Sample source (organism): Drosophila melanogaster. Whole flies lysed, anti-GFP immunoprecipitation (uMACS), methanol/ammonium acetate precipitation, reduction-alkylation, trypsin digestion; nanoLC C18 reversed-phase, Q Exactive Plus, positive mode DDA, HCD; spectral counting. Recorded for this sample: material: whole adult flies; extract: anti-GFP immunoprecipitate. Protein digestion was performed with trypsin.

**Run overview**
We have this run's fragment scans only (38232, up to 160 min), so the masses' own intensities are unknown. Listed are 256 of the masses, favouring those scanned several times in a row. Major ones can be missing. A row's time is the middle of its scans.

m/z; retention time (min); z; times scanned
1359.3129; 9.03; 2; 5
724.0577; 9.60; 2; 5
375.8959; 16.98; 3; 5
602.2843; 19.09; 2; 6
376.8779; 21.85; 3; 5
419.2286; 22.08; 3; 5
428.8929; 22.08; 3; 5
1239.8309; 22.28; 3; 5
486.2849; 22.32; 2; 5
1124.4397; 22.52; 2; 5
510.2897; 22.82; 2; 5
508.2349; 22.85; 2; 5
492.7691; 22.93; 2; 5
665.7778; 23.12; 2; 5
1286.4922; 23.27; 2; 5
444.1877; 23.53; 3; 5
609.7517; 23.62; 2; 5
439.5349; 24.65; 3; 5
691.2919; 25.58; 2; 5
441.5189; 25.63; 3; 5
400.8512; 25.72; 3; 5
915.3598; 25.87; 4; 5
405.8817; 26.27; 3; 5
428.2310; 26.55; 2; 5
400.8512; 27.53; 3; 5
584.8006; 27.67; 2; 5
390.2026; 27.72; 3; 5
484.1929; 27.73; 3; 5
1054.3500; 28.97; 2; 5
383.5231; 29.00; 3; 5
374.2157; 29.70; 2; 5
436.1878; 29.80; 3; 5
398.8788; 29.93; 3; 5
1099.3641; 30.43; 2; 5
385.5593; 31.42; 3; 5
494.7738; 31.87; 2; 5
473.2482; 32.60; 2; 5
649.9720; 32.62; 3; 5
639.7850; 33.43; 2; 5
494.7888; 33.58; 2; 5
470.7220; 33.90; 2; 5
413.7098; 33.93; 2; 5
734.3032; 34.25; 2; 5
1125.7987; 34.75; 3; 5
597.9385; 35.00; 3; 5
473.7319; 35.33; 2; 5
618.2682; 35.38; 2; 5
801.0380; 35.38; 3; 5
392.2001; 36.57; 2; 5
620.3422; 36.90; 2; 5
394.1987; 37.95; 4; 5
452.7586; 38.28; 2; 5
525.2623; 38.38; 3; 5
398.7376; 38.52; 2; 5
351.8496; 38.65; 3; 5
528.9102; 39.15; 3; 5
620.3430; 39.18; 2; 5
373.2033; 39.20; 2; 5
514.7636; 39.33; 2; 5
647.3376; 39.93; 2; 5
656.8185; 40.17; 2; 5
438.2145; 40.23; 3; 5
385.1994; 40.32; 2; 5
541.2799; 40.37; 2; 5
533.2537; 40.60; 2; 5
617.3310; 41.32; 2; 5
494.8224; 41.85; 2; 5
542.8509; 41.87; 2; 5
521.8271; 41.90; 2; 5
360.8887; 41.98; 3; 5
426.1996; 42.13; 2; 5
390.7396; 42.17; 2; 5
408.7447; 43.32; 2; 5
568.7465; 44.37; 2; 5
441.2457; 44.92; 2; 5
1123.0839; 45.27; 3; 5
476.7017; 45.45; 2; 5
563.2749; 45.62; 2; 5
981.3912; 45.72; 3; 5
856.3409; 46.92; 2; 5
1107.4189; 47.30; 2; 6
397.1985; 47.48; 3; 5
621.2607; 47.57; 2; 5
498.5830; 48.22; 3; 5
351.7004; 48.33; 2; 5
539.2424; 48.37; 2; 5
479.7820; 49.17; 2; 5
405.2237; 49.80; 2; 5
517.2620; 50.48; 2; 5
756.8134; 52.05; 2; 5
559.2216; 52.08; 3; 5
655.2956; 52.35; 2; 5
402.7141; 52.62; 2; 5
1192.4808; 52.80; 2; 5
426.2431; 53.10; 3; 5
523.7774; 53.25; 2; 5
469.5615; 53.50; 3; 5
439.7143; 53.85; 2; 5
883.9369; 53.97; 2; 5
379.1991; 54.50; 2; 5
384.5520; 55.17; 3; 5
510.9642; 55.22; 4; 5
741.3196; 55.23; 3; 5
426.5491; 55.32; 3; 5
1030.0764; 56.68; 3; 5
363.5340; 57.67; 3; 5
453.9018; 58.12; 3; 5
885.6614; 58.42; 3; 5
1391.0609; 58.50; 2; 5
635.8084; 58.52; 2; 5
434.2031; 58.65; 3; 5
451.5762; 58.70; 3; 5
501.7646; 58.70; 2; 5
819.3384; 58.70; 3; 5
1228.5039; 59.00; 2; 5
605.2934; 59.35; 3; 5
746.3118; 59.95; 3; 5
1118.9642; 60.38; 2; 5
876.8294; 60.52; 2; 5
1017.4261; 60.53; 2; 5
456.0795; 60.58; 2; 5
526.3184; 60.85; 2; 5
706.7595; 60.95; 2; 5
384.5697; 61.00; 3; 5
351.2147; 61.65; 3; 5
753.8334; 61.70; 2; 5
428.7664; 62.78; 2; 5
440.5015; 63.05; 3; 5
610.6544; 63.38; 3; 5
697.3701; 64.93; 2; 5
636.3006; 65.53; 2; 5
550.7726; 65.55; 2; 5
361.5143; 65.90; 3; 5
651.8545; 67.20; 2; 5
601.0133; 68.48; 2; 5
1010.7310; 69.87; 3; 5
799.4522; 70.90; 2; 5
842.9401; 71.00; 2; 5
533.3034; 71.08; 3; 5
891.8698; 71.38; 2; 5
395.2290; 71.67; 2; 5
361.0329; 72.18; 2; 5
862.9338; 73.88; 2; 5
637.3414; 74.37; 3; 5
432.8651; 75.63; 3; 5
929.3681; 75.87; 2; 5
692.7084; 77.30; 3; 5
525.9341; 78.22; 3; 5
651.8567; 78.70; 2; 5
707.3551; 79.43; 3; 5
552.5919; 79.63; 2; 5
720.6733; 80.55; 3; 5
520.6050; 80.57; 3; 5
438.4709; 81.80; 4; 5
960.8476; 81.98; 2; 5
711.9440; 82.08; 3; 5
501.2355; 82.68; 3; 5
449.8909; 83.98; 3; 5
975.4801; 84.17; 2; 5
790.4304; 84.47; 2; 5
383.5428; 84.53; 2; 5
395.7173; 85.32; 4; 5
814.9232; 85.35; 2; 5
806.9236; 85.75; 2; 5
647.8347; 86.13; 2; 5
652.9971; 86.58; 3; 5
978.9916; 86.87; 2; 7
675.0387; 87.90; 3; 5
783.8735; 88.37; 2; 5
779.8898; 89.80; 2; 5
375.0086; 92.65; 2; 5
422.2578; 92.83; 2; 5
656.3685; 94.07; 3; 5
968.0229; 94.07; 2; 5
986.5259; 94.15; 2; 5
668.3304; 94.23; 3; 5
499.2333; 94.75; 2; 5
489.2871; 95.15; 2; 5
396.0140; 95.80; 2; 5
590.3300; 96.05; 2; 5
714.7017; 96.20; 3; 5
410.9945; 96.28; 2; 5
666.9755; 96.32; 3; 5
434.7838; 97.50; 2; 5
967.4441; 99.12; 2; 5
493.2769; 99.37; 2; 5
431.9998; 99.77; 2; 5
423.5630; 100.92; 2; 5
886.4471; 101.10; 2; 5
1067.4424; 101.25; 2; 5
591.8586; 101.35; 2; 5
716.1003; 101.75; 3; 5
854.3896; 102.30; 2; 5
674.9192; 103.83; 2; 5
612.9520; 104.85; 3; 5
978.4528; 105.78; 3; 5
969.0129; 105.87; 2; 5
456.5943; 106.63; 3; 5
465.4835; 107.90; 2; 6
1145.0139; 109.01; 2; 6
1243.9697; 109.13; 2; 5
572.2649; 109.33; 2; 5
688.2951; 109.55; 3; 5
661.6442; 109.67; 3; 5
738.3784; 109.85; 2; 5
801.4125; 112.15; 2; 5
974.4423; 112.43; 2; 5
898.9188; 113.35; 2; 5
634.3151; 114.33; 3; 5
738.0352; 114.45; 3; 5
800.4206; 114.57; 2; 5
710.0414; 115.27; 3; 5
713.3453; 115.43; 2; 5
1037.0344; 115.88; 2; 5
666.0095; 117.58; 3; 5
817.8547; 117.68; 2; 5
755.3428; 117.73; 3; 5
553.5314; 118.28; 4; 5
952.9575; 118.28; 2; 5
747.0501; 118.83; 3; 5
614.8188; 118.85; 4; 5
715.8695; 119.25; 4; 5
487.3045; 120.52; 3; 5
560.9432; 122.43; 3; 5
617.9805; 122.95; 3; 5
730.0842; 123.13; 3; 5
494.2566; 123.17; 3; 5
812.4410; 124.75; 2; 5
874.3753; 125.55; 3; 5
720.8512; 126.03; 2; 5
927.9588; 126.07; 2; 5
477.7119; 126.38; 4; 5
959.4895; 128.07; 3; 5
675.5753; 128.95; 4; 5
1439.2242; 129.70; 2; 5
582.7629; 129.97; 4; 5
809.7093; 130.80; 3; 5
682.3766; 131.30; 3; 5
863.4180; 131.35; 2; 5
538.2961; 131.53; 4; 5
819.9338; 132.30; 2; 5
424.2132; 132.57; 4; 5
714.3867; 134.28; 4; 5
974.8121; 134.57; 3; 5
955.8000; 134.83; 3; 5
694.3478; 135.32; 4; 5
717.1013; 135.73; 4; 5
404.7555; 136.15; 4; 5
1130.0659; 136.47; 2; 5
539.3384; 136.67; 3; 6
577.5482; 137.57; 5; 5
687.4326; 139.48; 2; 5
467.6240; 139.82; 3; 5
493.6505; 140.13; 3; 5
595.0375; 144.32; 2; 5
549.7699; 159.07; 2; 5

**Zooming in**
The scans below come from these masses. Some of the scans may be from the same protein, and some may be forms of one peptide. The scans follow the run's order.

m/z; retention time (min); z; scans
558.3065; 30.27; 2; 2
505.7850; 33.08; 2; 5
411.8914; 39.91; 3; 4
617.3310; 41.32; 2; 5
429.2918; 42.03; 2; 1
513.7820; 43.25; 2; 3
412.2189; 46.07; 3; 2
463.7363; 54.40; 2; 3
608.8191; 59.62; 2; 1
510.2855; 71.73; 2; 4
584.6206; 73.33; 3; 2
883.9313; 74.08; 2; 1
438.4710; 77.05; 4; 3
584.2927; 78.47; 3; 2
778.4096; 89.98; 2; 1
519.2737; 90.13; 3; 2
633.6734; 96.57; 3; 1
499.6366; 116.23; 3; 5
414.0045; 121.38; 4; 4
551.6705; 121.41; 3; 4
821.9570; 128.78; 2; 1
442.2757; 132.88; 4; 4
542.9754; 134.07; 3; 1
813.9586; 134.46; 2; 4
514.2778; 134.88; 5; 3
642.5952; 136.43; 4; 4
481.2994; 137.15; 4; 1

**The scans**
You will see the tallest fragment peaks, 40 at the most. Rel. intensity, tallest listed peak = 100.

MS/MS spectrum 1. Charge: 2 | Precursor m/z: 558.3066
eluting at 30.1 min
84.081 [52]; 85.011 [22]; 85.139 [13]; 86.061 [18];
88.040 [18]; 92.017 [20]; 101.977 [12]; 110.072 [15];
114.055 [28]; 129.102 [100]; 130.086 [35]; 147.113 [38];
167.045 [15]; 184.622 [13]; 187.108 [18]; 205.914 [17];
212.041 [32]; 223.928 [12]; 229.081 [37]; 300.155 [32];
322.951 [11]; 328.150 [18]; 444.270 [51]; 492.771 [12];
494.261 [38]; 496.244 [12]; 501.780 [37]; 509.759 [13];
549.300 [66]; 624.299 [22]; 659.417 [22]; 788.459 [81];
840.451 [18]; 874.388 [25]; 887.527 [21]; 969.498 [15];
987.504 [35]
ID: [Acetyl]-ADVEVRKEK
Assignment confidence: 0.99
Protein: H/ACA ribonucleoprotein complex subunit 4 (Nop60B, O44081)
Peaks accounted for: {"Imm-K-NH3": 84.08, "a1": 86.06, "Imm-D": 88.04, "b1": 114.06, "y1-H2O": 129.10, "y1-NH3": 130.09, "y1": 147.11, "b2": 229.08, "a3": 300.16, "b3": 328.15, "y7++": 444.27, "y8-H2O++": 492.77, "y8++": 501.78, "precursor-H2O++": 549.30, "y5": 659.42, "y6": 788.46, "b7": 840.45, "y7": 887.53, "b8": 969.50}

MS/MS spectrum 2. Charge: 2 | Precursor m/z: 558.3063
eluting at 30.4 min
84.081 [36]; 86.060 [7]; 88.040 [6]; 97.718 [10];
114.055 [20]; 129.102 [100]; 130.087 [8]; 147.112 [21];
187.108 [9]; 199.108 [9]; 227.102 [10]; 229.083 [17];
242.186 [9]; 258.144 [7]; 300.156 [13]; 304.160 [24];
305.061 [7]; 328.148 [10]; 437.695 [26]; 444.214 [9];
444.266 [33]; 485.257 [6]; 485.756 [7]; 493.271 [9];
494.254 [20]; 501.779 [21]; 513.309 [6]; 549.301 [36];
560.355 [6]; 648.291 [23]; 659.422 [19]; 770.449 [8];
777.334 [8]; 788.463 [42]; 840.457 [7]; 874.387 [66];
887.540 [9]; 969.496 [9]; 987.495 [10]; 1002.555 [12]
Same precursor as scan 1 and at about the same time. Shared peaks include scan 1's b7, b8, y1, y5, y6, y7, y7++ and y8++.
ID: [Acetyl]-ADVEVRKEK
Assignment confidence: 0.99
Protein: H/ACA ribonucleoprotein complex subunit 4 (Nop60B, O44081)
Peaks accounted for: {"Imm-K-NH3": 84.08, "a1": 86.06, "Imm-D": 88.04, "b1": 114.06, "y1-H2O": 129.10, "y1-NH3": 130.09, "y1": 147.11, "b2": 229.08, "y2-H2O": 258.14, "a3": 300.16, "b3": 328.15, "y7++": 444.27, "b8++": 485.26, "b8++ iso1": 485.76, "y8-NH3++": 493.27, "y8++": 501.78, "precursor-H2O++": 549.30, "y4": 560.36, "y5": 659.42, "y6-H2O": 770.45, "y6": 788.46, "b7": 840.46, "y7": 887.54, "b8": 969.50, "y8": 1002.56}

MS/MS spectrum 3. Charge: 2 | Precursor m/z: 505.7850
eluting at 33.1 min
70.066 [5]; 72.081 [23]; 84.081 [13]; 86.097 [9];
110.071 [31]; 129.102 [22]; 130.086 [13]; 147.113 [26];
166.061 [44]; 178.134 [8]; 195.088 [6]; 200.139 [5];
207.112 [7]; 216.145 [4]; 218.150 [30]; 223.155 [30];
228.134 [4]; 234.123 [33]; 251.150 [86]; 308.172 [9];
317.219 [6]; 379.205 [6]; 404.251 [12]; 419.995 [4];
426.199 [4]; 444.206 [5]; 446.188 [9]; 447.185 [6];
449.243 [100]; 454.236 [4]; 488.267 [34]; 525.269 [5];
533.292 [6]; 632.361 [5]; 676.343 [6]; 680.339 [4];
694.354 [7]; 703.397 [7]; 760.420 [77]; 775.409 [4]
ID: LHGAVESVAK
Assignment confidence: 0.99
Protein: H/ACA ribonucleoprotein complex subunit 4 (Nop60B, O44081)
Peaks accounted for: {"Imm-V": 72.08, "Imm-K-NH3": 84.08, "Imm-L/I": 86.10, "Imm-H": 110.07, "y1-H2O": 129.10, "y1-NH3": 130.09, "y1": 147.11, "internal HG": 195.09, "y2-H2O": 200.14, "y2": 218.15, "a2": 223.16, "internal GAV": 228.13, "b2": 251.15, "b3": 308.17, "y3": 317.22, "b4": 379.21, "y4": 404.25, "y9++": 449.24, "y5": 533.29, "y6": 632.36, "b7-H2O": 676.34, "b7": 694.35, "y7": 703.40, "y8": 760.42, "b8-H2O": 775.41}

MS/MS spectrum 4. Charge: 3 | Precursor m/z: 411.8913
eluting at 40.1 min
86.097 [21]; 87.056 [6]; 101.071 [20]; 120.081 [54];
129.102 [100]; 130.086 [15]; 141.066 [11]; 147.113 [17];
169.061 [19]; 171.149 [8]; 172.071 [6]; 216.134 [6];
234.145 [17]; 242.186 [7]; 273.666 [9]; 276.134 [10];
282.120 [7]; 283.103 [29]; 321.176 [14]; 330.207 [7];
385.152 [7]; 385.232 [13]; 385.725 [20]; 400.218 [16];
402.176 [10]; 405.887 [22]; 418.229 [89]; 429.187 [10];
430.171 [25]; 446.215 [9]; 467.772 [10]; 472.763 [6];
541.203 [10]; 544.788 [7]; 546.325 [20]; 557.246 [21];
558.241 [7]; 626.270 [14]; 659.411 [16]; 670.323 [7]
ID: QGNFQIKPSSK
Assignment confidence: 0.99
Protein: H/ACA ribonucleoprotein complex subunit 4 (Nop60B, O44081)
Peaks accounted for: {"Imm-L/I": 86.10, "Imm-N": 87.06, "a1": 101.07, "Imm-F": 120.08, "y1-H2O": 129.10, "y1-NH3": 130.09, "y1": 147.11, "b2-NH3": 169.06, "internal GN": 172.07, "y2-H2O": 216.13, "y2": 234.15, "internal IK": 242.19, "y5++": 273.67, "internal FQ": 276.13, "b3-H2O": 282.12, "b3-NH3": 283.10, "y3": 321.18, "y6++": 330.21, "y7-H2O++": 385.23, "y7-NH3++": 385.73, "y4-H2O": 400.22, "precursor-H2O+++": 405.89, "y4": 418.23, "b4-H2O": 429.19, "b4-NH3": 430.17, "y8++": 467.77, "y10-NH3++": 544.79, "y5": 546.33, "b5-H2O": 557.25, "y6": 659.41}

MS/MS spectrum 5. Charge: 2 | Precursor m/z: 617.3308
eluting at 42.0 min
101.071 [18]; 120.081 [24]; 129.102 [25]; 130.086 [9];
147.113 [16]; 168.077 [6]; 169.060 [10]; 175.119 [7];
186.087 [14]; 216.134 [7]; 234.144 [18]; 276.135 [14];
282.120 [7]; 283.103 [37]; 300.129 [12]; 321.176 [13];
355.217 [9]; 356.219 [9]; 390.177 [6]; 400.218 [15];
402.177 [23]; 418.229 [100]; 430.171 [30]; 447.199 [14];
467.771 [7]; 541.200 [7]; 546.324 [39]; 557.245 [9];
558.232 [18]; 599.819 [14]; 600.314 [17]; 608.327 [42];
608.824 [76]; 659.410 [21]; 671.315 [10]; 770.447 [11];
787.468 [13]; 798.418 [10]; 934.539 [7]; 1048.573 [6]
The same neutral mass as scan 4, in a different charge state, but 2 min later. Shared peaks include that scan's y1, y2, y3, y4, y5, y6 and y8++.
ID: QGNFQIKPSSK
Assignment confidence: 0.99
Protein: H/ACA ribonucleoprotein complex subunit 4 (Nop60B, O44081)
Peaks accounted for: {"a1": 101.07, "Imm-F": 120.08, "y1-H2O": 129.10, "y1-NH3": 130.09, "y1": 147.11, "b2-H2O": 168.08, "b2-NH3": 169.06, "b2": 186.09, "y2-H2O": 216.13, "y2": 234.14, "internal FQ": 276.14, "b3-H2O": 282.12, "b3-NH3": 283.10, "b3": 300.13, "y3": 321.18, "internal NFQ": 390.18, "y4-H2O": 400.22, "y4": 418.23, "b4-NH3": 430.17, "b4": 447.20, "y8++": 467.77, "y5": 546.32, "b5-H2O": 557.25, "b5-NH3": 558.23, "precursor-H2O++": 608.33, "precursor-NH3++": 608.82, "y6": 659.41, "b6-NH3": 671.32, "y7-NH3": 770.45, "y7": 787.47, "b7-H2O": 798.42, "y8": 934.54, "y9": 1048.57}

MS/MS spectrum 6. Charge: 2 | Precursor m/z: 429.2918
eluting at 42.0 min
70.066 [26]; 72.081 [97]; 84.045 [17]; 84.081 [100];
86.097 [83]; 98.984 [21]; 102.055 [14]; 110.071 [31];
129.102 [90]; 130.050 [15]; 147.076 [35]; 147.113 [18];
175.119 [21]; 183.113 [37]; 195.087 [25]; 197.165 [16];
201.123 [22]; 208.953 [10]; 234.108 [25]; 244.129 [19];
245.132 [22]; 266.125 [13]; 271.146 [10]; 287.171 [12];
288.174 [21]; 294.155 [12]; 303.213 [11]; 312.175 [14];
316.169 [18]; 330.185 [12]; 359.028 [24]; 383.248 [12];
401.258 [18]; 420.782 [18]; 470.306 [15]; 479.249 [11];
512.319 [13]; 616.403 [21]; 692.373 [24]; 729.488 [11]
ID: KILKVEK
Assignment confidence: 0.90
Protein: H/ACA ribonucleoprotein complex subunit 4 (Nop60B, O44081)
Peaks accounted for: {"Imm-V": 72.08, "Imm-E-H2O": 84.05, "Imm-K-NH3": 84.08, "Imm-L/I": 86.10, "Imm-E": 102.06, "y1-H2O": 129.10, "y1": 147.11, "precursor-NH3++": 420.78, "y5": 616.40, "y6": 729.49}

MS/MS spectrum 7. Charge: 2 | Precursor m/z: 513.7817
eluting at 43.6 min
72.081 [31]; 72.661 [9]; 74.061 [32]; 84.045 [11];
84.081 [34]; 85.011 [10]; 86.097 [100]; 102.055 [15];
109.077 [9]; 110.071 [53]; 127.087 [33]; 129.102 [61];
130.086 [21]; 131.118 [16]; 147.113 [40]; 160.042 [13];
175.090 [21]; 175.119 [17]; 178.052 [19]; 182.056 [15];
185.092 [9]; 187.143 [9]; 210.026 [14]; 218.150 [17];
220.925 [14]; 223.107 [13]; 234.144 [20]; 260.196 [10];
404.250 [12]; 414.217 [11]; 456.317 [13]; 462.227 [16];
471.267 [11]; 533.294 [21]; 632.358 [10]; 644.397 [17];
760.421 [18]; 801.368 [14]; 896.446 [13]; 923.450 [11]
Against scan 3, the neutral mass is about 15.99 Da heavier. The peaks in common include scan 3's y1, y2, y4, y5, y6 and y8.
ID: LH[Oxidation]GAVESVAK
Assignment confidence: 0.75
Protein: H/ACA ribonucleoprotein complex subunit 4 (Nop60B, O44081), if the peptide is right
Peaks accounted for: {"Imm-V": 72.08, "Imm-E-H2O": 84.05, "Imm-K-NH3": 84.08, "Imm-L/I": 86.10, "Imm-E": 102.06, "Imm-H": 110.07, "y1-H2O": 129.10, "y1-NH3": 130.09, "y1": 147.11, "y2": 218.15, "y4": 404.25, "y5": 533.29, "y6": 632.36, "y8": 760.42, "y9-NH3": 896.45}

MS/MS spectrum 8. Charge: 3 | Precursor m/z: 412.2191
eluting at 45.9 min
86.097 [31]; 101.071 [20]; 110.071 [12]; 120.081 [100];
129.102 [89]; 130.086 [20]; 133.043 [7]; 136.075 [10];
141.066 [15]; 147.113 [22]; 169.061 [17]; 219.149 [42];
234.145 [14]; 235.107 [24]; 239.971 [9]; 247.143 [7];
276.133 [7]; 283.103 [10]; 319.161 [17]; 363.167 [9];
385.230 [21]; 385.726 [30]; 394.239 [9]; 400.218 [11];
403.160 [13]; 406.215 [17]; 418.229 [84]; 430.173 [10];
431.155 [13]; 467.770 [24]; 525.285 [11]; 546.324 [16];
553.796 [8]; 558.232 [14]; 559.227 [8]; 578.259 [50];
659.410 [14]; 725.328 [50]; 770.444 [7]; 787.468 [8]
Against scan 4, the neutral mass is about 0.98 Da heavier. Recurring here: scan 4's y1, y2, y4, y5, y6 and y8++.
ID: QGN[Deamidated]FQIKPSSK
Assignment confidence: 0.98
Protein: H/ACA ribonucleoprotein complex subunit 4 (Nop60B, O44081)
Peaks accounted for: {"Imm-L/I": 86.10, "a1": 101.07, "Imm-F": 120.08, "y1-H2O": 129.10, "y1-NH3": 130.09, "y1": 147.11, "b2-NH3": 169.06, "y2": 234.15, "internal FQ": 276.13, "b3-H2O": 283.10, "y7-H2O++": 385.23, "y7-NH3++": 385.73, "y7++": 394.24, "y4-H2O": 400.22, "precursor-H2O+++": 406.22, "y4": 418.23, "b4-H2O": 430.17, "b4-NH3": 431.16, "y8++": 467.77, "y9++": 525.29, "y5": 546.32, "y10++": 553.80, "b5-H2O": 558.23, "y6": 659.41, "y7-NH3": 770.44, "y7": 787.47}

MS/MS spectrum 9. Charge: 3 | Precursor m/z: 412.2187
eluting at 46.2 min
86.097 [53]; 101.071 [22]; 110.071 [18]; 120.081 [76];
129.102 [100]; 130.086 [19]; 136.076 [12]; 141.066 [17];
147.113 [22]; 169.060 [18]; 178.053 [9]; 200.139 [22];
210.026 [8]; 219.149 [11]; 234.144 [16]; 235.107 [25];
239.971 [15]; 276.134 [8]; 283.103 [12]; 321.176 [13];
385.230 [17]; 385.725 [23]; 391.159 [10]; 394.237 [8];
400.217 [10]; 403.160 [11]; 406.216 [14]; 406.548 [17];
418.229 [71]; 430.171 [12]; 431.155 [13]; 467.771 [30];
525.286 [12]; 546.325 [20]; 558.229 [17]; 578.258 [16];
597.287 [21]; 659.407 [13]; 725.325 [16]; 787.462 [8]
The same precursor as scan 8 and at about the same time. The peaks in common include scan 8's y2, y4, y5, y6, y7, y7++, y8++ and y9++.
ID: QGN[Deamidated]FQIKPSSK
Assignment confidence: 0.95
Other candidates: Q[Deamidated]GNFQIKPSSK - 0.05
Protein: H/ACA ribonucleoprotein complex subunit 4 (Nop60B, O44081)
Fragments explained for the first candidate: {"Imm-L/I": 86.10, "a1": 101.07, "Imm-F": 120.08, "y1-H2O": 129.10, "y1-NH3": 130.09, "y1": 147.11, "b2-NH3": 169.06, "y2": 234.14, "internal FQ": 276.13, "b3-H2O": 283.10, "y3": 321.18, "y7-H2O++": 385.23, "y7-NH3++": 385.73, "internal N[Deamidated]FQ": 391.16, "y7++": 394.24, "y4-H2O": 400.22, "precursor-H2O+++": 406.22, "precursor-NH3+++": 406.55, "y4": 418.23, "b4-H2O": 430.17, "b4-NH3": 431.16, "y8++": 467.77, "y9++": 525.29, "y5": 546.33, "b5-H2O": 558.23, "y6": 659.41, "y7": 787.46}

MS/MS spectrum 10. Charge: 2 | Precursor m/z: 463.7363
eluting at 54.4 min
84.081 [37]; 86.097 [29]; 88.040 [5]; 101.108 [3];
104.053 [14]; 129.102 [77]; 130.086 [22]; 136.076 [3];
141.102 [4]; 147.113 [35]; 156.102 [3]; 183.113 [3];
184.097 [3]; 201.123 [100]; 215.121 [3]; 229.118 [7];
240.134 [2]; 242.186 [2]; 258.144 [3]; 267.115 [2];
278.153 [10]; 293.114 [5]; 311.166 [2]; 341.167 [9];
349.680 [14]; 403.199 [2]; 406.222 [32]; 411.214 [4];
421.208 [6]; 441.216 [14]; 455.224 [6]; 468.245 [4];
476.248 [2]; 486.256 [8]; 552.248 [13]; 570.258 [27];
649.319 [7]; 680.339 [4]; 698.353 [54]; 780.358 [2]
ID: DIKEYMK
Assignment confidence: 0.99
Protein: H/ACA ribonucleoprotein complex subunit 4 (Nop60B, O44081)
Peaks accounted for: {"Imm-K-NH3": 84.08, "Imm-L/I": 86.10, "a1": 88.04, "Imm-K": 101.11, "Imm-M": 104.05, "y1-H2O": 129.10, "y1-NH3": 130.09, "Imm-Y": 136.08, "y1": 147.11, "a2": 201.12, "b2": 229.12, "internal KE-H2O": 240.13, "internal IK": 242.19, "internal KE": 258.14, "y2": 278.15, "internal EY": 293.11, "y5-NH3++": 341.17, "y5++": 349.68, "internal KEY-H2O": 403.20, "y6++": 406.22, "internal KEY": 421.21, "y3": 441.22, "precursor-NH3++": 455.22, "b4-H2O": 468.25, "b4": 486.26, "y4-H2O": 552.25, "y4": 570.26, "b5": 649.32, "y5-H2O": 680.34, "y5": 698.35, "b6": 780.36}

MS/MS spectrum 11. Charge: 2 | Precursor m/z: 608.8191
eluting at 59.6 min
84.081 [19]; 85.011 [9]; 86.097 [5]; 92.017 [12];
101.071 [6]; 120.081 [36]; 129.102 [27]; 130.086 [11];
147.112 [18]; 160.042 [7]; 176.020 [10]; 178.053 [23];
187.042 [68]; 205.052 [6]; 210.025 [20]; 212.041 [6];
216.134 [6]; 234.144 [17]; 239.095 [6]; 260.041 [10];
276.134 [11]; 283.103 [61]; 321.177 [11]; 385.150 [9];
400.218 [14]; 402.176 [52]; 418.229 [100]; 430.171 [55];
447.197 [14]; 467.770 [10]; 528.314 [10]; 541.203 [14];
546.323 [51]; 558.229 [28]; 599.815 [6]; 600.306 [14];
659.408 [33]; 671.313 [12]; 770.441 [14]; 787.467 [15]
Compared with scan 5, this peptide measures about 17.02 Da lighter. Shared peaks include that scan's y1, y2, y3, y4, y5, y6, y7 and y8++. Moved by the same mass: that scan's b3 to 283.10, b4 to 430.17.
ID: [Gln->pyro-Glu]-QGNFQIKPSSK
Assignment confidence: 0.99
Protein: H/ACA ribonucleoprotein complex subunit 4 (Nop60B, O44081)
Peaks accounted for: {"Imm-K-NH3": 84.08, "Imm-L/I": 86.10, "Imm-Q": 101.07, "Imm-F": 120.08, "y1-H2O": 129.10, "y1-NH3": 130.09, "y1": 147.11, "y2-H2O": 216.13, "y2": 234.14, "internal FQ": 276.13, "b3": 283.10, "y3": 321.18, "y4-H2O": 400.22, "a4": 402.18, "y4": 418.23, "b4": 430.17, "internal GNFQ": 447.20, "y8++": 467.77, "y5-H2O": 528.31, "b5-NH3": 541.20, "y5": 546.32, "b5": 558.23, "precursor-H2O++": 599.82, "precursor-NH3++": 600.31, "y6": 659.41, "b6": 671.31, "y7-NH3": 770.44, "y7": 787.47}

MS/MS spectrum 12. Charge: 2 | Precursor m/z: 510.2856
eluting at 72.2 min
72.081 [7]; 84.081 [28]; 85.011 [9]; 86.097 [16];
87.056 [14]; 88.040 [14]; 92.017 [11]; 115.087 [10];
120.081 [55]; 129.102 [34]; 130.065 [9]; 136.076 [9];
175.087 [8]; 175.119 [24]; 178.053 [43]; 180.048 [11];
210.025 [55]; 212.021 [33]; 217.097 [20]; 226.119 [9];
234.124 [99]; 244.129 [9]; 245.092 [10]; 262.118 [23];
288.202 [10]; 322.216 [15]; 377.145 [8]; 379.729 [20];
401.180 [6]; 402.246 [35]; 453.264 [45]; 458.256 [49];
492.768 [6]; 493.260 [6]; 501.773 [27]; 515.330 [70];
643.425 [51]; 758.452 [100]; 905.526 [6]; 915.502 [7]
ID: NFDKLNIR
Assignment confidence: 0.99
Protein: H/ACA ribonucleoprotein complex subunit 4 (Nop60B, O44081)
Peaks accounted for: {"Imm-K-NH3": 84.08, "Imm-L/I": 86.10, "a1": 87.06, "Imm-D": 88.04, "Imm-F": 120.08, "y1": 175.12, "a2": 234.12, "internal DK": 244.13, "b2-NH3": 245.09, "b2": 262.12, "y2": 288.20, "y5++": 322.22, "b3": 377.15, "y6++": 379.73, "y3": 402.25, "y7++": 453.26, "precursor-NH3++": 501.77, "y4": 515.33, "y5": 643.43, "y6": 758.45, "y7": 905.53}

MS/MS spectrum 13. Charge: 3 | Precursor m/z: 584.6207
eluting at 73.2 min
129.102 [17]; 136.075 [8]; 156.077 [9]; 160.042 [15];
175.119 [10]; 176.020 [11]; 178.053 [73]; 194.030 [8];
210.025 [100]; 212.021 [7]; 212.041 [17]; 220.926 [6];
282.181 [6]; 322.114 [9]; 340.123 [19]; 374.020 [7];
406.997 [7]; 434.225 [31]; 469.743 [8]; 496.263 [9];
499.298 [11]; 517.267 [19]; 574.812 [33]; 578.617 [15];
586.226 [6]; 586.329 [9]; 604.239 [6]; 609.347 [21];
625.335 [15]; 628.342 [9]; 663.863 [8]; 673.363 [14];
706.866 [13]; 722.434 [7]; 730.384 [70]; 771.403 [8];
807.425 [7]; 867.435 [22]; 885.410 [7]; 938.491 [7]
ID: SN[Deamidated]HYTPLAHGSSPLNR
Assignment confidence: 0.95
Protein: H/ACA ribonucleoprotein complex subunit 4 (Nop60B, O44081)
Peaks accounted for: {"Imm-Y": 136.08, "y1": 175.12, "internal PLA": 282.18, "b3-H2O": 322.11, "b3": 340.12, "y8++": 434.23, "y9++": 469.74, "y4": 499.30, "y14+++": 517.27, "y11++": 574.81, "precursor-H2O+++": 578.62, "b5-H2O": 586.23, "y5": 586.33, "b5": 604.24, "y12++": 625.34, "y6": 673.36, "y13++": 706.87, "y7": 730.38, "y8": 867.44, "b8": 885.41}

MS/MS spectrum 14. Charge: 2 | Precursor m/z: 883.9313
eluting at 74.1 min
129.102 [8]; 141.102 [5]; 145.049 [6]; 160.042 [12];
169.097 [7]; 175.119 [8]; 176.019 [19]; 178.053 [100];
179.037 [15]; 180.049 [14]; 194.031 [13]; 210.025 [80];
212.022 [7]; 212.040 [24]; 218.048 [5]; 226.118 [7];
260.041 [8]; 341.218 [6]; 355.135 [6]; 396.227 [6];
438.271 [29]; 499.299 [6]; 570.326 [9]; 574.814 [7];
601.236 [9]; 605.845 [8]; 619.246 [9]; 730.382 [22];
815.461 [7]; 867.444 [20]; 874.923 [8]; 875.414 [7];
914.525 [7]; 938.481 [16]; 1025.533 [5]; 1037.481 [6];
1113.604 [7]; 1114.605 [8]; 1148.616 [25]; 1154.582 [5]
ID: SNH[Oxidation]YTPLAHGSSPLNR
Assignment confidence: 0.40
Protein: H/ACA ribonucleoprotein complex subunit 4 (Nop60B, O44081), if the peptide is right
Peaks accounted for: {"y1": 175.12, "b3": 355.14, "y4": 499.30, "y11++": 574.81, "b5-H2O": 601.24, "b5": 619.25, "y7": 730.38, "y8": 867.44, "precursor-H2O++": 874.92, "precursor-NH3++": 875.41, "y9": 938.48, "b9": 1037.48, "y11": 1148.62}

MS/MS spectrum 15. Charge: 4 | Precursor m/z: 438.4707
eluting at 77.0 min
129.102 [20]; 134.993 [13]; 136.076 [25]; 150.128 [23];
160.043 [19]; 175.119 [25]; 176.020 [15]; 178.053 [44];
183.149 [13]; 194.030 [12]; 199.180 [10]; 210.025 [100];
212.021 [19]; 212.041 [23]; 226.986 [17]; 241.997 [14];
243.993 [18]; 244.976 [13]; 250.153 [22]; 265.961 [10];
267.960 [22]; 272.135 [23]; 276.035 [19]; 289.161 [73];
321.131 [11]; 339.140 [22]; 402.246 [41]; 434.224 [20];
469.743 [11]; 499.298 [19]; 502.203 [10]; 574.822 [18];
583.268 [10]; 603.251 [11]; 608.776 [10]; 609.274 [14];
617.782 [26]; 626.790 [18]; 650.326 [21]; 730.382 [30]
Relative to scan 13, the neutral mass is about 0.99 Da lighter. Shared peaks include that scan's y1, y4, y7, y8++ and y9++. Moved by the same mass: scan 13's b3 to 339.14, b5 to 603.25.
ID: SNHYTPLAHGSSPLNR
Assignment confidence: 0.99
Protein: H/ACA ribonucleoprotein complex subunit 4 (Nop60B, O44081)
Peaks accounted for: {"Imm-Y": 136.08, "y1": 175.12, "y4++": 250.15, "y2-NH3": 272.14, "y2": 289.16, "b3-H2O": 321.13, "b3": 339.14, "y3": 402.25, "y8++": 434.22, "y9++": 469.74, "y4": 499.30, "b4": 502.20, "b11++": 583.27, "b5": 603.25, "b12-H2O++": 617.78, "b12++": 626.79, "y7": 730.38}

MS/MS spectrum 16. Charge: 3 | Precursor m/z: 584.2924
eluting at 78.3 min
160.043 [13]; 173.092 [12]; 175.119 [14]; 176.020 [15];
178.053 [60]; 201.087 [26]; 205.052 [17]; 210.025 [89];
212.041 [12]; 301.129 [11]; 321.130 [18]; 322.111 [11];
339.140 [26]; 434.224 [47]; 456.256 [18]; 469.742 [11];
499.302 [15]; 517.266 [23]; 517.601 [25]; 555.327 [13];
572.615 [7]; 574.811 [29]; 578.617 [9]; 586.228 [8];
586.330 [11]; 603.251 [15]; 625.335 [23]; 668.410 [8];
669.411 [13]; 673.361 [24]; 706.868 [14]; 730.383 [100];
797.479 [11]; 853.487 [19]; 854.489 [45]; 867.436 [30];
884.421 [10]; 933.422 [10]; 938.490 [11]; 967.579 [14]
Same neutral mass as scan 15, in a different charge state. The peaks in common include that scan's b3, b5, y1, y4, y7, y8++ and y9++.
ID: SNHYTPLAHGSSPLNR
Assignment confidence: 0.99
Protein: H/ACA ribonucleoprotein complex subunit 4 (Nop60B, O44081)
Peaks accounted for: {"y1": 175.12, "internal HY": 301.13, "b3-H2O": 321.13, "b3-NH3": 322.11, "b3": 339.14, "y8++": 434.22, "y9++": 469.74, "y4": 499.30, "y14+++": 517.27, "y14+++ iso1": 517.60, "y11++": 574.81, "precursor-NH3+++": 578.62, "b5-NH3": 586.23, "y5": 586.33, "b5": 603.25, "y12++": 625.34, "y6": 673.36, "y13++": 706.87, "y7": 730.38, "y8": 867.44, "b8": 884.42}
Probable co-eluting peptide: AEIGGAIVPSPR/2 at m/z 583.83, with b2 201.09, y4 456.26, y5 555.33, y6 668.41, y9 853.49

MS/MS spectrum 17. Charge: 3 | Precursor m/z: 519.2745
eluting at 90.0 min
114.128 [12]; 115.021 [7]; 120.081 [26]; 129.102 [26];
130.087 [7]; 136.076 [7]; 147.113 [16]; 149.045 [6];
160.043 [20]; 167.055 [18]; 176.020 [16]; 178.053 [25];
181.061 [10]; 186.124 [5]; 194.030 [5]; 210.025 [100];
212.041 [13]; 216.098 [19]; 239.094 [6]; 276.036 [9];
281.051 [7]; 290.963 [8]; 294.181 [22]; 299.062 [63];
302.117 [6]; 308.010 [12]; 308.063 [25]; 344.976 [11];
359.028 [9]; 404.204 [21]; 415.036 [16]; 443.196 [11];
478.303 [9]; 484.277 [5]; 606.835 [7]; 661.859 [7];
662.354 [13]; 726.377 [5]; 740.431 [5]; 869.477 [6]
ID: SQQSAGKEYVAIFK
Assignment confidence: 0.99
Protein: H/ACA ribonucleoprotein complex subunit 4 (Nop60B, O44081)
Peaks accounted for: {"Imm-F": 120.08, "y1-H2O": 129.10, "y1-NH3": 130.09, "Imm-Y": 136.08, "y1": 147.11, "b2": 216.10, "y2": 294.18, "y4": 478.30, "y11++": 606.84, "y12-H2O++": 661.86, "y12-NH3++": 662.35, "y13-NH3++": 726.38, "y6": 740.43, "y7": 869.48}

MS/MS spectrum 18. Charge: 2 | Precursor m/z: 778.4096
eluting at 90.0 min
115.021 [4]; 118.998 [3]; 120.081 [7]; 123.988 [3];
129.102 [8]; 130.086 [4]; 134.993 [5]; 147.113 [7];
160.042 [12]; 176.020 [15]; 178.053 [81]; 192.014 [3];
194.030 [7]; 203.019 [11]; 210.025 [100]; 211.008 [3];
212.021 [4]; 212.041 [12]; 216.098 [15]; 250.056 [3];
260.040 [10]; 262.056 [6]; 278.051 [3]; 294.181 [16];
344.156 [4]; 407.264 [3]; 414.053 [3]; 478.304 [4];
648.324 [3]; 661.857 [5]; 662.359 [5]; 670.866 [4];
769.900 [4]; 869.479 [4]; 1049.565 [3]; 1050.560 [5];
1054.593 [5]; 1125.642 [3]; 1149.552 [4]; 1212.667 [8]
Same neutral mass as scan 17, at another charge and at about the same time. Recurring here: scan 17's b2, y1, y2, y4 and y7.
ID: SQQSAGKEYVAIFK
Assignment confidence: 0.99
Protein: H/ACA ribonucleoprotein complex subunit 4 (Nop60B, O44081)
Peaks accounted for: {"Imm-F": 120.08, "y1-H2O": 129.10, "y1-NH3": 130.09, "y1": 147.11, "b2": 216.10, "y2": 294.18, "b3": 344.16, "y3": 407.26, "y4": 478.30, "y12-H2O++": 661.86, "y12-NH3++": 662.36, "y12++": 670.87, "precursor-NH3++": 769.90, "y7": 869.48, "y9": 1054.59, "y10": 1125.64, "b11": 1149.55, "y11": 1212.67}

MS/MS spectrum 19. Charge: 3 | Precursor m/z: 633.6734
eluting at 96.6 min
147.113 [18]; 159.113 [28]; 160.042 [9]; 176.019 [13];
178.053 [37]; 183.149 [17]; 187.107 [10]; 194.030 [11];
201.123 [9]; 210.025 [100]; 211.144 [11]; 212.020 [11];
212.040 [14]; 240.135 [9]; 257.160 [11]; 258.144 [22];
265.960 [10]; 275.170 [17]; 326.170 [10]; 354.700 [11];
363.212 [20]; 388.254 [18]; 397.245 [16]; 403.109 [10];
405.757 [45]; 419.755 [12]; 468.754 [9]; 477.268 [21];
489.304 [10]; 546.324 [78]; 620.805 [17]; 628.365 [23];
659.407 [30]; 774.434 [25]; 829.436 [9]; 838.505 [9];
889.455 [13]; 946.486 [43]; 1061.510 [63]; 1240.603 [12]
ID: KIKEEPLDGDDIGTLQK
Assignment confidence: 0.99
Protein: H/ACA ribonucleoprotein complex subunit 4 (Nop60B, O44081)
Peaks accounted for: {"y1": 147.11, "internal PL-CO": 183.15, "internal PL": 211.14, "y2-H2O": 257.16, "y2-NH3": 258.14, "y2": 275.17, "internal PLD": 326.17, "b6-NH3++": 354.70, "b6++": 363.21, "y3": 388.25, "internal DGDD": 403.11, "b7++": 419.76, "b8-NH3++": 468.75, "b8++": 477.27, "y4": 489.30, "y5": 546.32, "b11++": 620.81, "b5": 628.37, "y6": 659.41, "y7": 774.43, "b7": 838.51, "y8": 889.46, "y9": 946.49, "y10": 1061.51, "b11": 1240.60}

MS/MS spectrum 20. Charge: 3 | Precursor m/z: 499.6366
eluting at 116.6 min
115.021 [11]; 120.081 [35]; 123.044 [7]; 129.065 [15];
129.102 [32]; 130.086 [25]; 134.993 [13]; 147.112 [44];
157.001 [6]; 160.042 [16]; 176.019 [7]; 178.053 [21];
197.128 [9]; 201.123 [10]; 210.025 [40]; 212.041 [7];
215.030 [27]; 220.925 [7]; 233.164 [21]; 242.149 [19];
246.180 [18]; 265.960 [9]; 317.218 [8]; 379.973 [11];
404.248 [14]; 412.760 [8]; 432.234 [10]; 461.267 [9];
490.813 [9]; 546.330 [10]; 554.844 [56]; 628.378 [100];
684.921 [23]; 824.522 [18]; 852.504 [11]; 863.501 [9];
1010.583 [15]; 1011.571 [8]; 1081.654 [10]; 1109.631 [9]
ID: GALFQRPPLISAVK
Assignment confidence: 0.99
Protein: H/ACA ribonucleoprotein complex subunit 4 (Nop60B, O44081)
Peaks accounted for: {"Imm-F": 120.08, "b2": 129.07, "y1-H2O": 129.10, "y1-NH3": 130.09, "y1": 147.11, "internal IS": 201.12, "b3": 242.15, "y2": 246.18, "y3": 317.22, "y4": 404.25, "y8++": 412.76, "internal FQR": 432.23, "y9++": 490.81, "y10-NH3++": 546.33, "y10++": 554.84, "y11++": 628.38, "y12++": 684.92, "y8": 824.52}

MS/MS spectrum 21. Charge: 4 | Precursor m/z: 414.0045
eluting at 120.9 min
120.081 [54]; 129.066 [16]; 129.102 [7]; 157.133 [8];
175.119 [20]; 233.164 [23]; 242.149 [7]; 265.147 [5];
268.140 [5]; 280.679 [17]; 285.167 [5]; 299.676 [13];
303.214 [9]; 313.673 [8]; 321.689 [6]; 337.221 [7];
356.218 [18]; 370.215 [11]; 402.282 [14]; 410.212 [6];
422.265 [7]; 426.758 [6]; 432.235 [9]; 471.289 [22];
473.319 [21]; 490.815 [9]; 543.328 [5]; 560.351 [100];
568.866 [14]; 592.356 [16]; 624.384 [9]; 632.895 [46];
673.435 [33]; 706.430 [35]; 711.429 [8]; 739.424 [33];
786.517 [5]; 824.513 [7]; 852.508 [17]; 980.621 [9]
Against scan 20, this peptide measures about 156.10 Da heavier. The peaks in common include that scan's b2 and b3. Shifted by that mass: that scan's y1 to 303.21 (y2 here), y2 to 402.28 (y3 here), y3 to 473.32 (y4 here), y4 to 560.35 (y5 here), y8 to 980.62 (y9 here).
ID: GALFQRPPLISAVKR
Assignment confidence: 0.99
Protein: H/ACA ribonucleoprotein complex subunit 4 (Nop60B, O44081)
Peaks accounted for: {"Imm-F": 120.08, "b2": 129.07, "y1": 175.12, "b3": 242.15, "y5++": 280.68, "internal QR": 285.17, "y2": 303.21, "y6++": 337.22, "y3": 402.28, "y11+++": 422.27, "internal FQR": 432.24, "y12+++": 471.29, "y4": 473.32, "y9++": 490.82, "y5-NH3": 543.33, "y5": 560.35, "y10++": 568.87, "y11-NH3++": 624.38, "y11++": 632.90, "y6": 673.44, "y12++": 706.43, "y7": 786.52, "y9": 980.62}

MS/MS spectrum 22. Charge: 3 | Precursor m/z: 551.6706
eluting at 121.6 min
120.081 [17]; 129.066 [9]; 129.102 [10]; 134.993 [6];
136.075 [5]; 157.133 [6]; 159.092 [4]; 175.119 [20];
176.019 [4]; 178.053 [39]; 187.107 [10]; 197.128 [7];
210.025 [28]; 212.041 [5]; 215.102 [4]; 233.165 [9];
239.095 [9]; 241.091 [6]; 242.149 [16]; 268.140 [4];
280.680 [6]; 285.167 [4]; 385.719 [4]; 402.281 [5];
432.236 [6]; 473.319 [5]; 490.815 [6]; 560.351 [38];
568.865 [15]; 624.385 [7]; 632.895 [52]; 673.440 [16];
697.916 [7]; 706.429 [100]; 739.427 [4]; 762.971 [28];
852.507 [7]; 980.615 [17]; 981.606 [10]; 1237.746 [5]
Same neutral mass as scan 21, at another charge. Shared peaks include that scan's y5, y5++, y6, y9, y9++, y10++, y11++ and y12++.
ID: GALFQRPPLISAVKR
Assignment confidence: 0.99
Protein: H/ACA ribonucleoprotein complex subunit 4 (Nop60B, O44081)
Peaks accounted for: {"Imm-F": 120.08, "b2": 129.07, "y1": 175.12, "b3": 242.15, "y5++": 280.68, "internal QR": 285.17, "b7++": 385.72, "y3": 402.28, "internal FQR": 432.24, "y4": 473.32, "y9++": 490.82, "y5": 560.35, "y10++": 568.87, "y11-NH3++": 624.39, "y11++": 632.90, "y6": 673.44, "y12-NH3++": 697.92, "y12++": 706.43, "y13++": 762.97, "y9": 980.62}

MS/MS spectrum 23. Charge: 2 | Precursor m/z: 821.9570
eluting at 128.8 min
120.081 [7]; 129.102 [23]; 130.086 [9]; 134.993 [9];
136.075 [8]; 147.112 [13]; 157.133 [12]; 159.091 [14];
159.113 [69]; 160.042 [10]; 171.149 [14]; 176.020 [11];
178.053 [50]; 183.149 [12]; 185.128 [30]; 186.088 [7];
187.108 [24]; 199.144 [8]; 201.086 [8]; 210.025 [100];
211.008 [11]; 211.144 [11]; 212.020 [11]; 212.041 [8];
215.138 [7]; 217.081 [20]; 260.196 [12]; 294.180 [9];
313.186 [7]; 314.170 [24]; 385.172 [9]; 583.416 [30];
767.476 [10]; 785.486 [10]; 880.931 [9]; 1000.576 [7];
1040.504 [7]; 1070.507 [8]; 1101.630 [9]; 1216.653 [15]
ID: IAELDTSQW[Oxidation]PLLLK
Assignment confidence: 0.90
Protein: H/ACA ribonucleoprotein complex subunit 4 (Nop60B, O44081)
Peaks accounted for: {"y1-H2O": 129.10, "y1-NH3": 130.09, "y1": 147.11, "a2": 157.13, "Imm-W": 159.09, "b2": 185.13, "y2": 260.20, "b3": 314.17, "y5": 583.42, "y6": 785.49, "y8": 1000.58, "y9": 1101.63, "y10": 1216.65}

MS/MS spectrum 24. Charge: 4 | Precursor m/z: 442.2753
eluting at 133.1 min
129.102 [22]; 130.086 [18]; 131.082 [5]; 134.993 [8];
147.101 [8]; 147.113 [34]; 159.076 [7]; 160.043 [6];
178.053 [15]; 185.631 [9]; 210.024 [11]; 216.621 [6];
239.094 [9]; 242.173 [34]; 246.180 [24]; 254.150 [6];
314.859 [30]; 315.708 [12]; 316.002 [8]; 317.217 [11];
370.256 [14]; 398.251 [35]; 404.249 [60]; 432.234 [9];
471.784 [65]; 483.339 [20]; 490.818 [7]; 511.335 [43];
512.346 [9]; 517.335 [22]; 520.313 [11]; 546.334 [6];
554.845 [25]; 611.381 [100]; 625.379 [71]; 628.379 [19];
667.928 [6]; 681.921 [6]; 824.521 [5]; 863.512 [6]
Relative to scan 20, this peptide measures about 269.18 Da heavier. Recurring here: that scan's y1, y2, y3, y4, y8, y9++, y10++ and y11++. Moved by the same mass: scan 20's b2 to 398.25 (b4 here), b3 to 511.34 (b5 here).
ID: LRGALFQRPPLISAVK
Assignment confidence: 0.99
Protein: H/ACA ribonucleoprotein complex subunit 4 (Nop60B, O44081)
Peaks accounted for: {"y1-H2O": 129.10, "y1-NH3": 130.09, "internal SA-CO": 131.08, "y1": 147.11, "internal SA": 159.08, "y2": 246.18, "b8+++": 314.86, "y6++": 315.71, "y3": 317.22, "a4": 370.26, "b4": 398.25, "y4": 404.25, "internal FQR": 432.23, "b8++": 471.78, "a5": 483.34, "y9++": 490.82, "b5": 511.34, "y5": 517.34, "b9++": 520.31, "y10-NH3++": 546.33, "y10++": 554.85, "b11++": 625.38, "y11++": 628.38, "b12++": 681.92, "y8": 824.52}

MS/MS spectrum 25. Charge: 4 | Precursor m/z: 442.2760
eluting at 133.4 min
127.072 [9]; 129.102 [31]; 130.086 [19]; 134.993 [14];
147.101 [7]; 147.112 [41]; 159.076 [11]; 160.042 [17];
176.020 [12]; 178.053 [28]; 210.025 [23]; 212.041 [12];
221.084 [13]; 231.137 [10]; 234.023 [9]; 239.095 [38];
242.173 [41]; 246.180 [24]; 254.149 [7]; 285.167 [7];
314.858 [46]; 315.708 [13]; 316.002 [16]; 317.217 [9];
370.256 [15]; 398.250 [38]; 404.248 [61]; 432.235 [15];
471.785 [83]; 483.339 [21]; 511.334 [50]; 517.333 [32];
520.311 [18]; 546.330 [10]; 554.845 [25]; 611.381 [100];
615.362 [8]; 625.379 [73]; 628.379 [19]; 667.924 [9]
Same precursor as scan 24 and at about the same time. Recurring here: scan 24's b11++, y1, y2, y3, y4, y5, y10++ and y11++.
ID: LRGALFQRPPLISAVK
Assignment confidence: 0.99
Protein: H/ACA ribonucleoprotein complex subunit 4 (Nop60B, O44081)
Peaks accounted for: {"y1-H2O": 129.10, "y1-NH3": 130.09, "y1": 147.11, "internal SA": 159.08, "y2": 246.18, "internal QR": 285.17, "b8+++": 314.86, "y3": 317.22, "a4": 370.26, "b4": 398.25, "y4": 404.25, "internal FQR": 432.24, "b8++": 471.79, "a5": 483.34, "b5": 511.33, "y5": 517.33, "b9++": 520.31, "y10-NH3++": 546.33, "y10++": 554.85, "b11++": 625.38, "y11++": 628.38}

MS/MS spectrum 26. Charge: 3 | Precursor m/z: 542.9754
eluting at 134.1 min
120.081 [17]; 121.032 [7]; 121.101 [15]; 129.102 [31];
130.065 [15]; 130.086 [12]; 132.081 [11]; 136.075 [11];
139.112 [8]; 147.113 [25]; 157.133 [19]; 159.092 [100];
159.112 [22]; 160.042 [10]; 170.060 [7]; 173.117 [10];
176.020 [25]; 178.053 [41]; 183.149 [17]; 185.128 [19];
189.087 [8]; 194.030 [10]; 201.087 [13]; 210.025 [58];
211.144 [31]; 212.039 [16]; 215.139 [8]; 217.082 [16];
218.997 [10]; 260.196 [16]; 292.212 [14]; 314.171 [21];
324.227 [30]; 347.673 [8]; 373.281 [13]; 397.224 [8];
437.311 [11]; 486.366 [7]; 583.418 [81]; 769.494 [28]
Against scan 23, this peptide measures about 16.00 Da lighter. The peaks in common include scan 23's b2, b3, y1, y2 and y5. Shifted by that mass: scan 23's y6 to 769.49.
ID: IAELDTSQWPLLLK
Assignment confidence: 0.99
Protein: H/ACA ribonucleoprotein complex subunit 4 (Nop60B, O44081)
Peaks accounted for: {"y1-H2O": 129.10, "y1-NH3": 130.09, "y1": 147.11, "a2": 157.13, "Imm-W": 159.09, "internal PL-CO": 183.15, "b2": 185.13, "internal TS": 189.09, "internal AE": 201.09, "internal PL": 211.14, "internal DT": 217.08, "y2": 260.20, "y5++": 292.21, "b3": 314.17, "internal PLL": 324.23, "y3": 373.28, "internal WPL": 397.22, "internal PLLL": 437.31, "y4": 486.37, "y5": 583.42, "y6": 769.49}

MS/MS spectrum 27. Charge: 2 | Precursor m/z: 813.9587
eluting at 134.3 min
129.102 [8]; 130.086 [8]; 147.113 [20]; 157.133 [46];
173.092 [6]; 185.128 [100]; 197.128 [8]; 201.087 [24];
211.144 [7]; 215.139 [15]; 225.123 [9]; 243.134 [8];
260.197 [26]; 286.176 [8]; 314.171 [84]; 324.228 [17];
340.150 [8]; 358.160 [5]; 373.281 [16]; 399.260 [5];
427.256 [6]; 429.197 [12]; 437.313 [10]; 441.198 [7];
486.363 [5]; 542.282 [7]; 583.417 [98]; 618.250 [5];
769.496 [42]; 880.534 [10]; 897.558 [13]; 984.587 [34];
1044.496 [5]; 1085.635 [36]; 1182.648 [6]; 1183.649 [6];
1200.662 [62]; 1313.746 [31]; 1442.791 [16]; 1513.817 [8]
Same neutral mass as scan 26, at another charge and at about the same time. The peaks in common include that scan's b2, b3, y1, y2, y3, y4, y5 and y6.
ID: IAELDTSQWPLLLK
Assignment confidence: 0.99
Protein: H/ACA ribonucleoprotein complex subunit 4 (Nop60B, O44081)
Peaks accounted for: {"y1-H2O": 129.10, "y1-NH3": 130.09, "y1": 147.11, "a2": 157.13, "internal AE-CO": 173.09, "b2": 185.13, "internal AE": 201.09, "internal PL": 211.14, "internal EL-CO": 215.14, "internal EL-H2O": 225.12, "internal EL": 243.13, "y2": 260.20, "a3": 286.18, "b3": 314.17, "internal PLL": 324.23, "internal ELD-H2O": 340.15, "internal ELD": 358.16, "y3": 373.28, "a4": 399.26, "b4": 427.26, "internal AELD": 429.20, "internal PLLL": 437.31, "y4": 486.36, "b5": 542.28, "y5": 583.42, "y6": 769.50, "y7-NH3": 880.53, "y7": 897.56, "y8": 984.59, "b9": 1044.50, "y9": 1085.64, "y10-H2O": 1182.65, "y10-H2O iso1": 1183.65, "y10": 1200.66, "y11": 1313.75, "y12": 1442.79, "y13": 1513.82}

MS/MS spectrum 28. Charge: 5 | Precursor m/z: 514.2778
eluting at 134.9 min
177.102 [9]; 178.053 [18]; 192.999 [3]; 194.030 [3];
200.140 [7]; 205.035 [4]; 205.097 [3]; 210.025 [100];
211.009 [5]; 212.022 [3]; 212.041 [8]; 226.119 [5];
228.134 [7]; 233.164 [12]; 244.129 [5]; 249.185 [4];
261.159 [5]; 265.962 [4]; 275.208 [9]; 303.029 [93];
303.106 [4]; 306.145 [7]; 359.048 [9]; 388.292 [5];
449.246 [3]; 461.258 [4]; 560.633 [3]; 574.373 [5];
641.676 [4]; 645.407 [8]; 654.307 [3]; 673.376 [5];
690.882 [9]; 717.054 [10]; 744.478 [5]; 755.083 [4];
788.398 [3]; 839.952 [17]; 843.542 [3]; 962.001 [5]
ID: TGFINLDKPSNPSSHEVVAWIKK
Assignment confidence: 0.90
Protein: H/ACA ribonucleoprotein complex subunit 4 (Nop60B, O44081)
Peaks accounted for: {"y2": 275.21, "b3": 306.15, "y3": 388.29, "y4": 574.37, "y5": 645.41, "y12++": 690.88, "y19+++": 717.05, "y6": 744.48, "y15++": 839.95, "y7": 843.54}

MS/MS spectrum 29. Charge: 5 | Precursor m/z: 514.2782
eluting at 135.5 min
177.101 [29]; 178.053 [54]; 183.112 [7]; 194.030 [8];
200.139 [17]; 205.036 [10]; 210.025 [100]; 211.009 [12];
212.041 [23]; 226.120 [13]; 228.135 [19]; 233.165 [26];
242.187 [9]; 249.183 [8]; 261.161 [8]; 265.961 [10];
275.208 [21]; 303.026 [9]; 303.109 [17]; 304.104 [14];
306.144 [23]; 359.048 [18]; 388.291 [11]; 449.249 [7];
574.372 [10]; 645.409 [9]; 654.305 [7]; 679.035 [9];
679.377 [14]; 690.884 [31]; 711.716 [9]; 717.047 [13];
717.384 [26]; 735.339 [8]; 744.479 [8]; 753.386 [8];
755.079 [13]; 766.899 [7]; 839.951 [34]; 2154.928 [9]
The same precursor as scan 28. The peaks in common include that scan's y2, y3, y4, y5, y6, y12++, y15++ and y19+++.
ID: TGFINLDKPSNPSSHEVVAWIKK
Assignment confidence: 0.90
Protein: H/ACA ribonucleoprotein complex subunit 4 (Nop60B, O44081)
Peaks accounted for: {"y2": 275.21, "b3": 306.14, "y3": 388.29, "y4": 574.37, "y5": 645.41, "y18+++": 679.04, "y12++": 690.88, "y19+++": 717.05, "y19+++ iso1": 717.38, "y6": 744.48, "y15++": 839.95}

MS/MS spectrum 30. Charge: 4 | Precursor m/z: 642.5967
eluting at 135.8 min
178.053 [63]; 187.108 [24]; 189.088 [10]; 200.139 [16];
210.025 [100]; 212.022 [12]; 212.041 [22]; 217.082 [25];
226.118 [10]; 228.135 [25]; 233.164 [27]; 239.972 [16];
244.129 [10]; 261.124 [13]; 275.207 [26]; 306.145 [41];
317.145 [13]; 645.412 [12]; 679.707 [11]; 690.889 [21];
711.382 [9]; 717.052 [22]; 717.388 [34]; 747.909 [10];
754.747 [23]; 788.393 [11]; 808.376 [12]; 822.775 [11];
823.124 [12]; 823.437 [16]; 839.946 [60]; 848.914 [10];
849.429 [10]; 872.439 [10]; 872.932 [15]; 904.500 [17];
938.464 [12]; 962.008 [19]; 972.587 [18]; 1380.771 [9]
Same neutral mass as scan 29, in a different charge state and at about the same time. Recurring here: scan 29's b3, y2, y5, y12++, y15++ and y19+++.
ID: TGFINLDKPSNPSSHEVVAWIKK
Assignment confidence: 0.90
Protein: H/ACA ribonucleoprotein complex subunit 4 (Nop60B, O44081)
Peaks accounted for: {"y2": 275.21, "b3": 306.15, "y5": 645.41, "y12++": 690.89, "y19+++": 717.05, "y19+++ iso1": 717.39, "y13++": 747.91, "y20+++": 754.75, "y22+++": 822.78, "y15++": 839.95, "y8": 972.59, "y12": 1380.77}

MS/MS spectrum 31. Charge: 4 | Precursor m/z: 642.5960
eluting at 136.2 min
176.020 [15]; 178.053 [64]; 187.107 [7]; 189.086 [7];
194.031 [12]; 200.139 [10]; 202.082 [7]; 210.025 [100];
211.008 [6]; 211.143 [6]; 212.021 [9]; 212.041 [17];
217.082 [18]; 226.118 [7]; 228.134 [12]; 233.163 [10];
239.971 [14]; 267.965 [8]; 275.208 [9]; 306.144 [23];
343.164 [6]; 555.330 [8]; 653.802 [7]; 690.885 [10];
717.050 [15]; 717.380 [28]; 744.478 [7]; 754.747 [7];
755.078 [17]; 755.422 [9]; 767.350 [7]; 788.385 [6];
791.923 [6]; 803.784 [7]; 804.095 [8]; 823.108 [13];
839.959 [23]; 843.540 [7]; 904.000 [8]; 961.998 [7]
The same neutral mass as scan 29, at another charge. Shared peaks include that scan's b3, y2, y6, y12++, y15++ and y19+++.
ID: TGFINLDKPSNPSSHEVVAWIKK
Assignment confidence: 0.99
Protein: H/ACA ribonucleoprotein complex subunit 4 (Nop60B, O44081)
Peaks accounted for: {"y2": 275.21, "b3": 306.14, "internal NLD": 343.16, "y9++": 555.33, "y12++": 690.89, "y19+++": 717.05, "y19+++ iso1": 717.38, "y6": 744.48, "y20+++": 754.75, "y20+++ iso1": 755.08, "y21+++": 803.78, "y15++": 839.96, "y7": 843.54, "y16++": 904.00, "b18++": 962.00}

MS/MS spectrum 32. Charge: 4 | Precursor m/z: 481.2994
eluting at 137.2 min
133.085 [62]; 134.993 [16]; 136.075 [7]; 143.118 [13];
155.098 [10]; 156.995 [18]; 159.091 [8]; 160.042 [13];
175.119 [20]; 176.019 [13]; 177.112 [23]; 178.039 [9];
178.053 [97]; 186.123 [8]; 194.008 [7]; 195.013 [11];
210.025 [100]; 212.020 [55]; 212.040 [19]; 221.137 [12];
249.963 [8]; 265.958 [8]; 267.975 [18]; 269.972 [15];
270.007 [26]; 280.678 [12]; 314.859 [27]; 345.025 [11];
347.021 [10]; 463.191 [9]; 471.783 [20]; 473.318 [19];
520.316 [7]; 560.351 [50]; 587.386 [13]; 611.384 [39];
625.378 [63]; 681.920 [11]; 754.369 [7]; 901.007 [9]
Against scan 25, this peptide measures about 156.09 Da heavier. Recurring here: scan 25's b8++, b8+++, b9++ and b11++. Moved by the same mass: scan 25's y3 to 473.32 (y4 here), y4 to 560.35 (y5 here).
ID: LRGALFQRPPLISAVKR
Assignment confidence: 0.90
Protein: H/ACA ribonucleoprotein complex subunit 4 (Nop60B, O44081)
Peaks accounted for: {"y1": 175.12, "y5++": 280.68, "b8+++": 314.86, "b8++": 471.78, "y4": 473.32, "b9++": 520.32, "y5": 560.35, "b11++": 625.38, "b12++": 681.92}

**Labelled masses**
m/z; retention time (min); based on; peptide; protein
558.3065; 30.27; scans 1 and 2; [Acetyl]-ADVEVRKEK; Nop60B
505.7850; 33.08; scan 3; LHGAVESVAK; Nop60B
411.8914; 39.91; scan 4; QGNFQIKPSSK; Nop60B
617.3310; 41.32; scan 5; QGNFQIKPSSK; Nop60B
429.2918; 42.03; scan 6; KILKVEK; Nop60B
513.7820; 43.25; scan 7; LH[Oxidation]GAVESVAK (uncertain); Nop60B, if the peptide is right
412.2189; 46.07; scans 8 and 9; QGN[Deamidated]FQIKPSSK; Nop60B
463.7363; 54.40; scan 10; DIKEYMK; Nop60B
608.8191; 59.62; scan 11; [Gln->pyro-Glu]-QGNFQIKPSSK; Nop60B
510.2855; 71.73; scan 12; NFDKLNIR; Nop60B
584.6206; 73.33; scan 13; SN[Deamidated]HYTPLAHGSSPLNR; Nop60B
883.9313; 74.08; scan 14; SNH[Oxidation]YTPLAHGSSPLNR (only a guess); Nop60B, if the peptide is right
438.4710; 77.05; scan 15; SNHYTPLAHGSSPLNR; Nop60B
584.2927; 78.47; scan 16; SNHYTPLAHGSSPLNR; Nop60B
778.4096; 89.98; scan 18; SQQSAGKEYVAIFK; Nop60B
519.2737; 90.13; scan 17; SQQSAGKEYVAIFK; Nop60B
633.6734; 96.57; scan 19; KIKEEPLDGDDIGTLQK; Nop60B
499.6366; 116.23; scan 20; GALFQRPPLISAVK; Nop60B
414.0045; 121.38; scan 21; GALFQRPPLISAVKR; Nop60B
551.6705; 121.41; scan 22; GALFQRPPLISAVKR; Nop60B
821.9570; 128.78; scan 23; IAELDTSQW[Oxidation]PLLLK; Nop60B
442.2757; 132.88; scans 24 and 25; LRGALFQRPPLISAVK; Nop60B
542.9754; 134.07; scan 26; IAELDTSQWPLLLK; Nop60B
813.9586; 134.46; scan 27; IAELDTSQWPLLLK; Nop60B
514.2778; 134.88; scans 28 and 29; TGFINLDKPSNPSSHEVVAWIKK; Nop60B
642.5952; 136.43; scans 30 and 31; TGFINLDKPSNPSSHEVVAWIKK; Nop60B
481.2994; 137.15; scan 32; LRGALFQRPPLISAVKR; Nop60B

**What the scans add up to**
- Scans 1, 2, 3, 4, 5, 6, 8, 9, 10, 11, 12, 13, 15, 16, 17, 18, 19, 20, 21, 22, 23, 24, 25, 26, 27, 28, 29, 30, 31 and 32: 15 peptides of H/ACA ribonucleoprotein complex subunit 4 (Nop60B, O44081). These scans cover residues 2-10, 14-115, 143-166 and 174-190 of its 508 residues. Scans 7 and 14 may belong here too.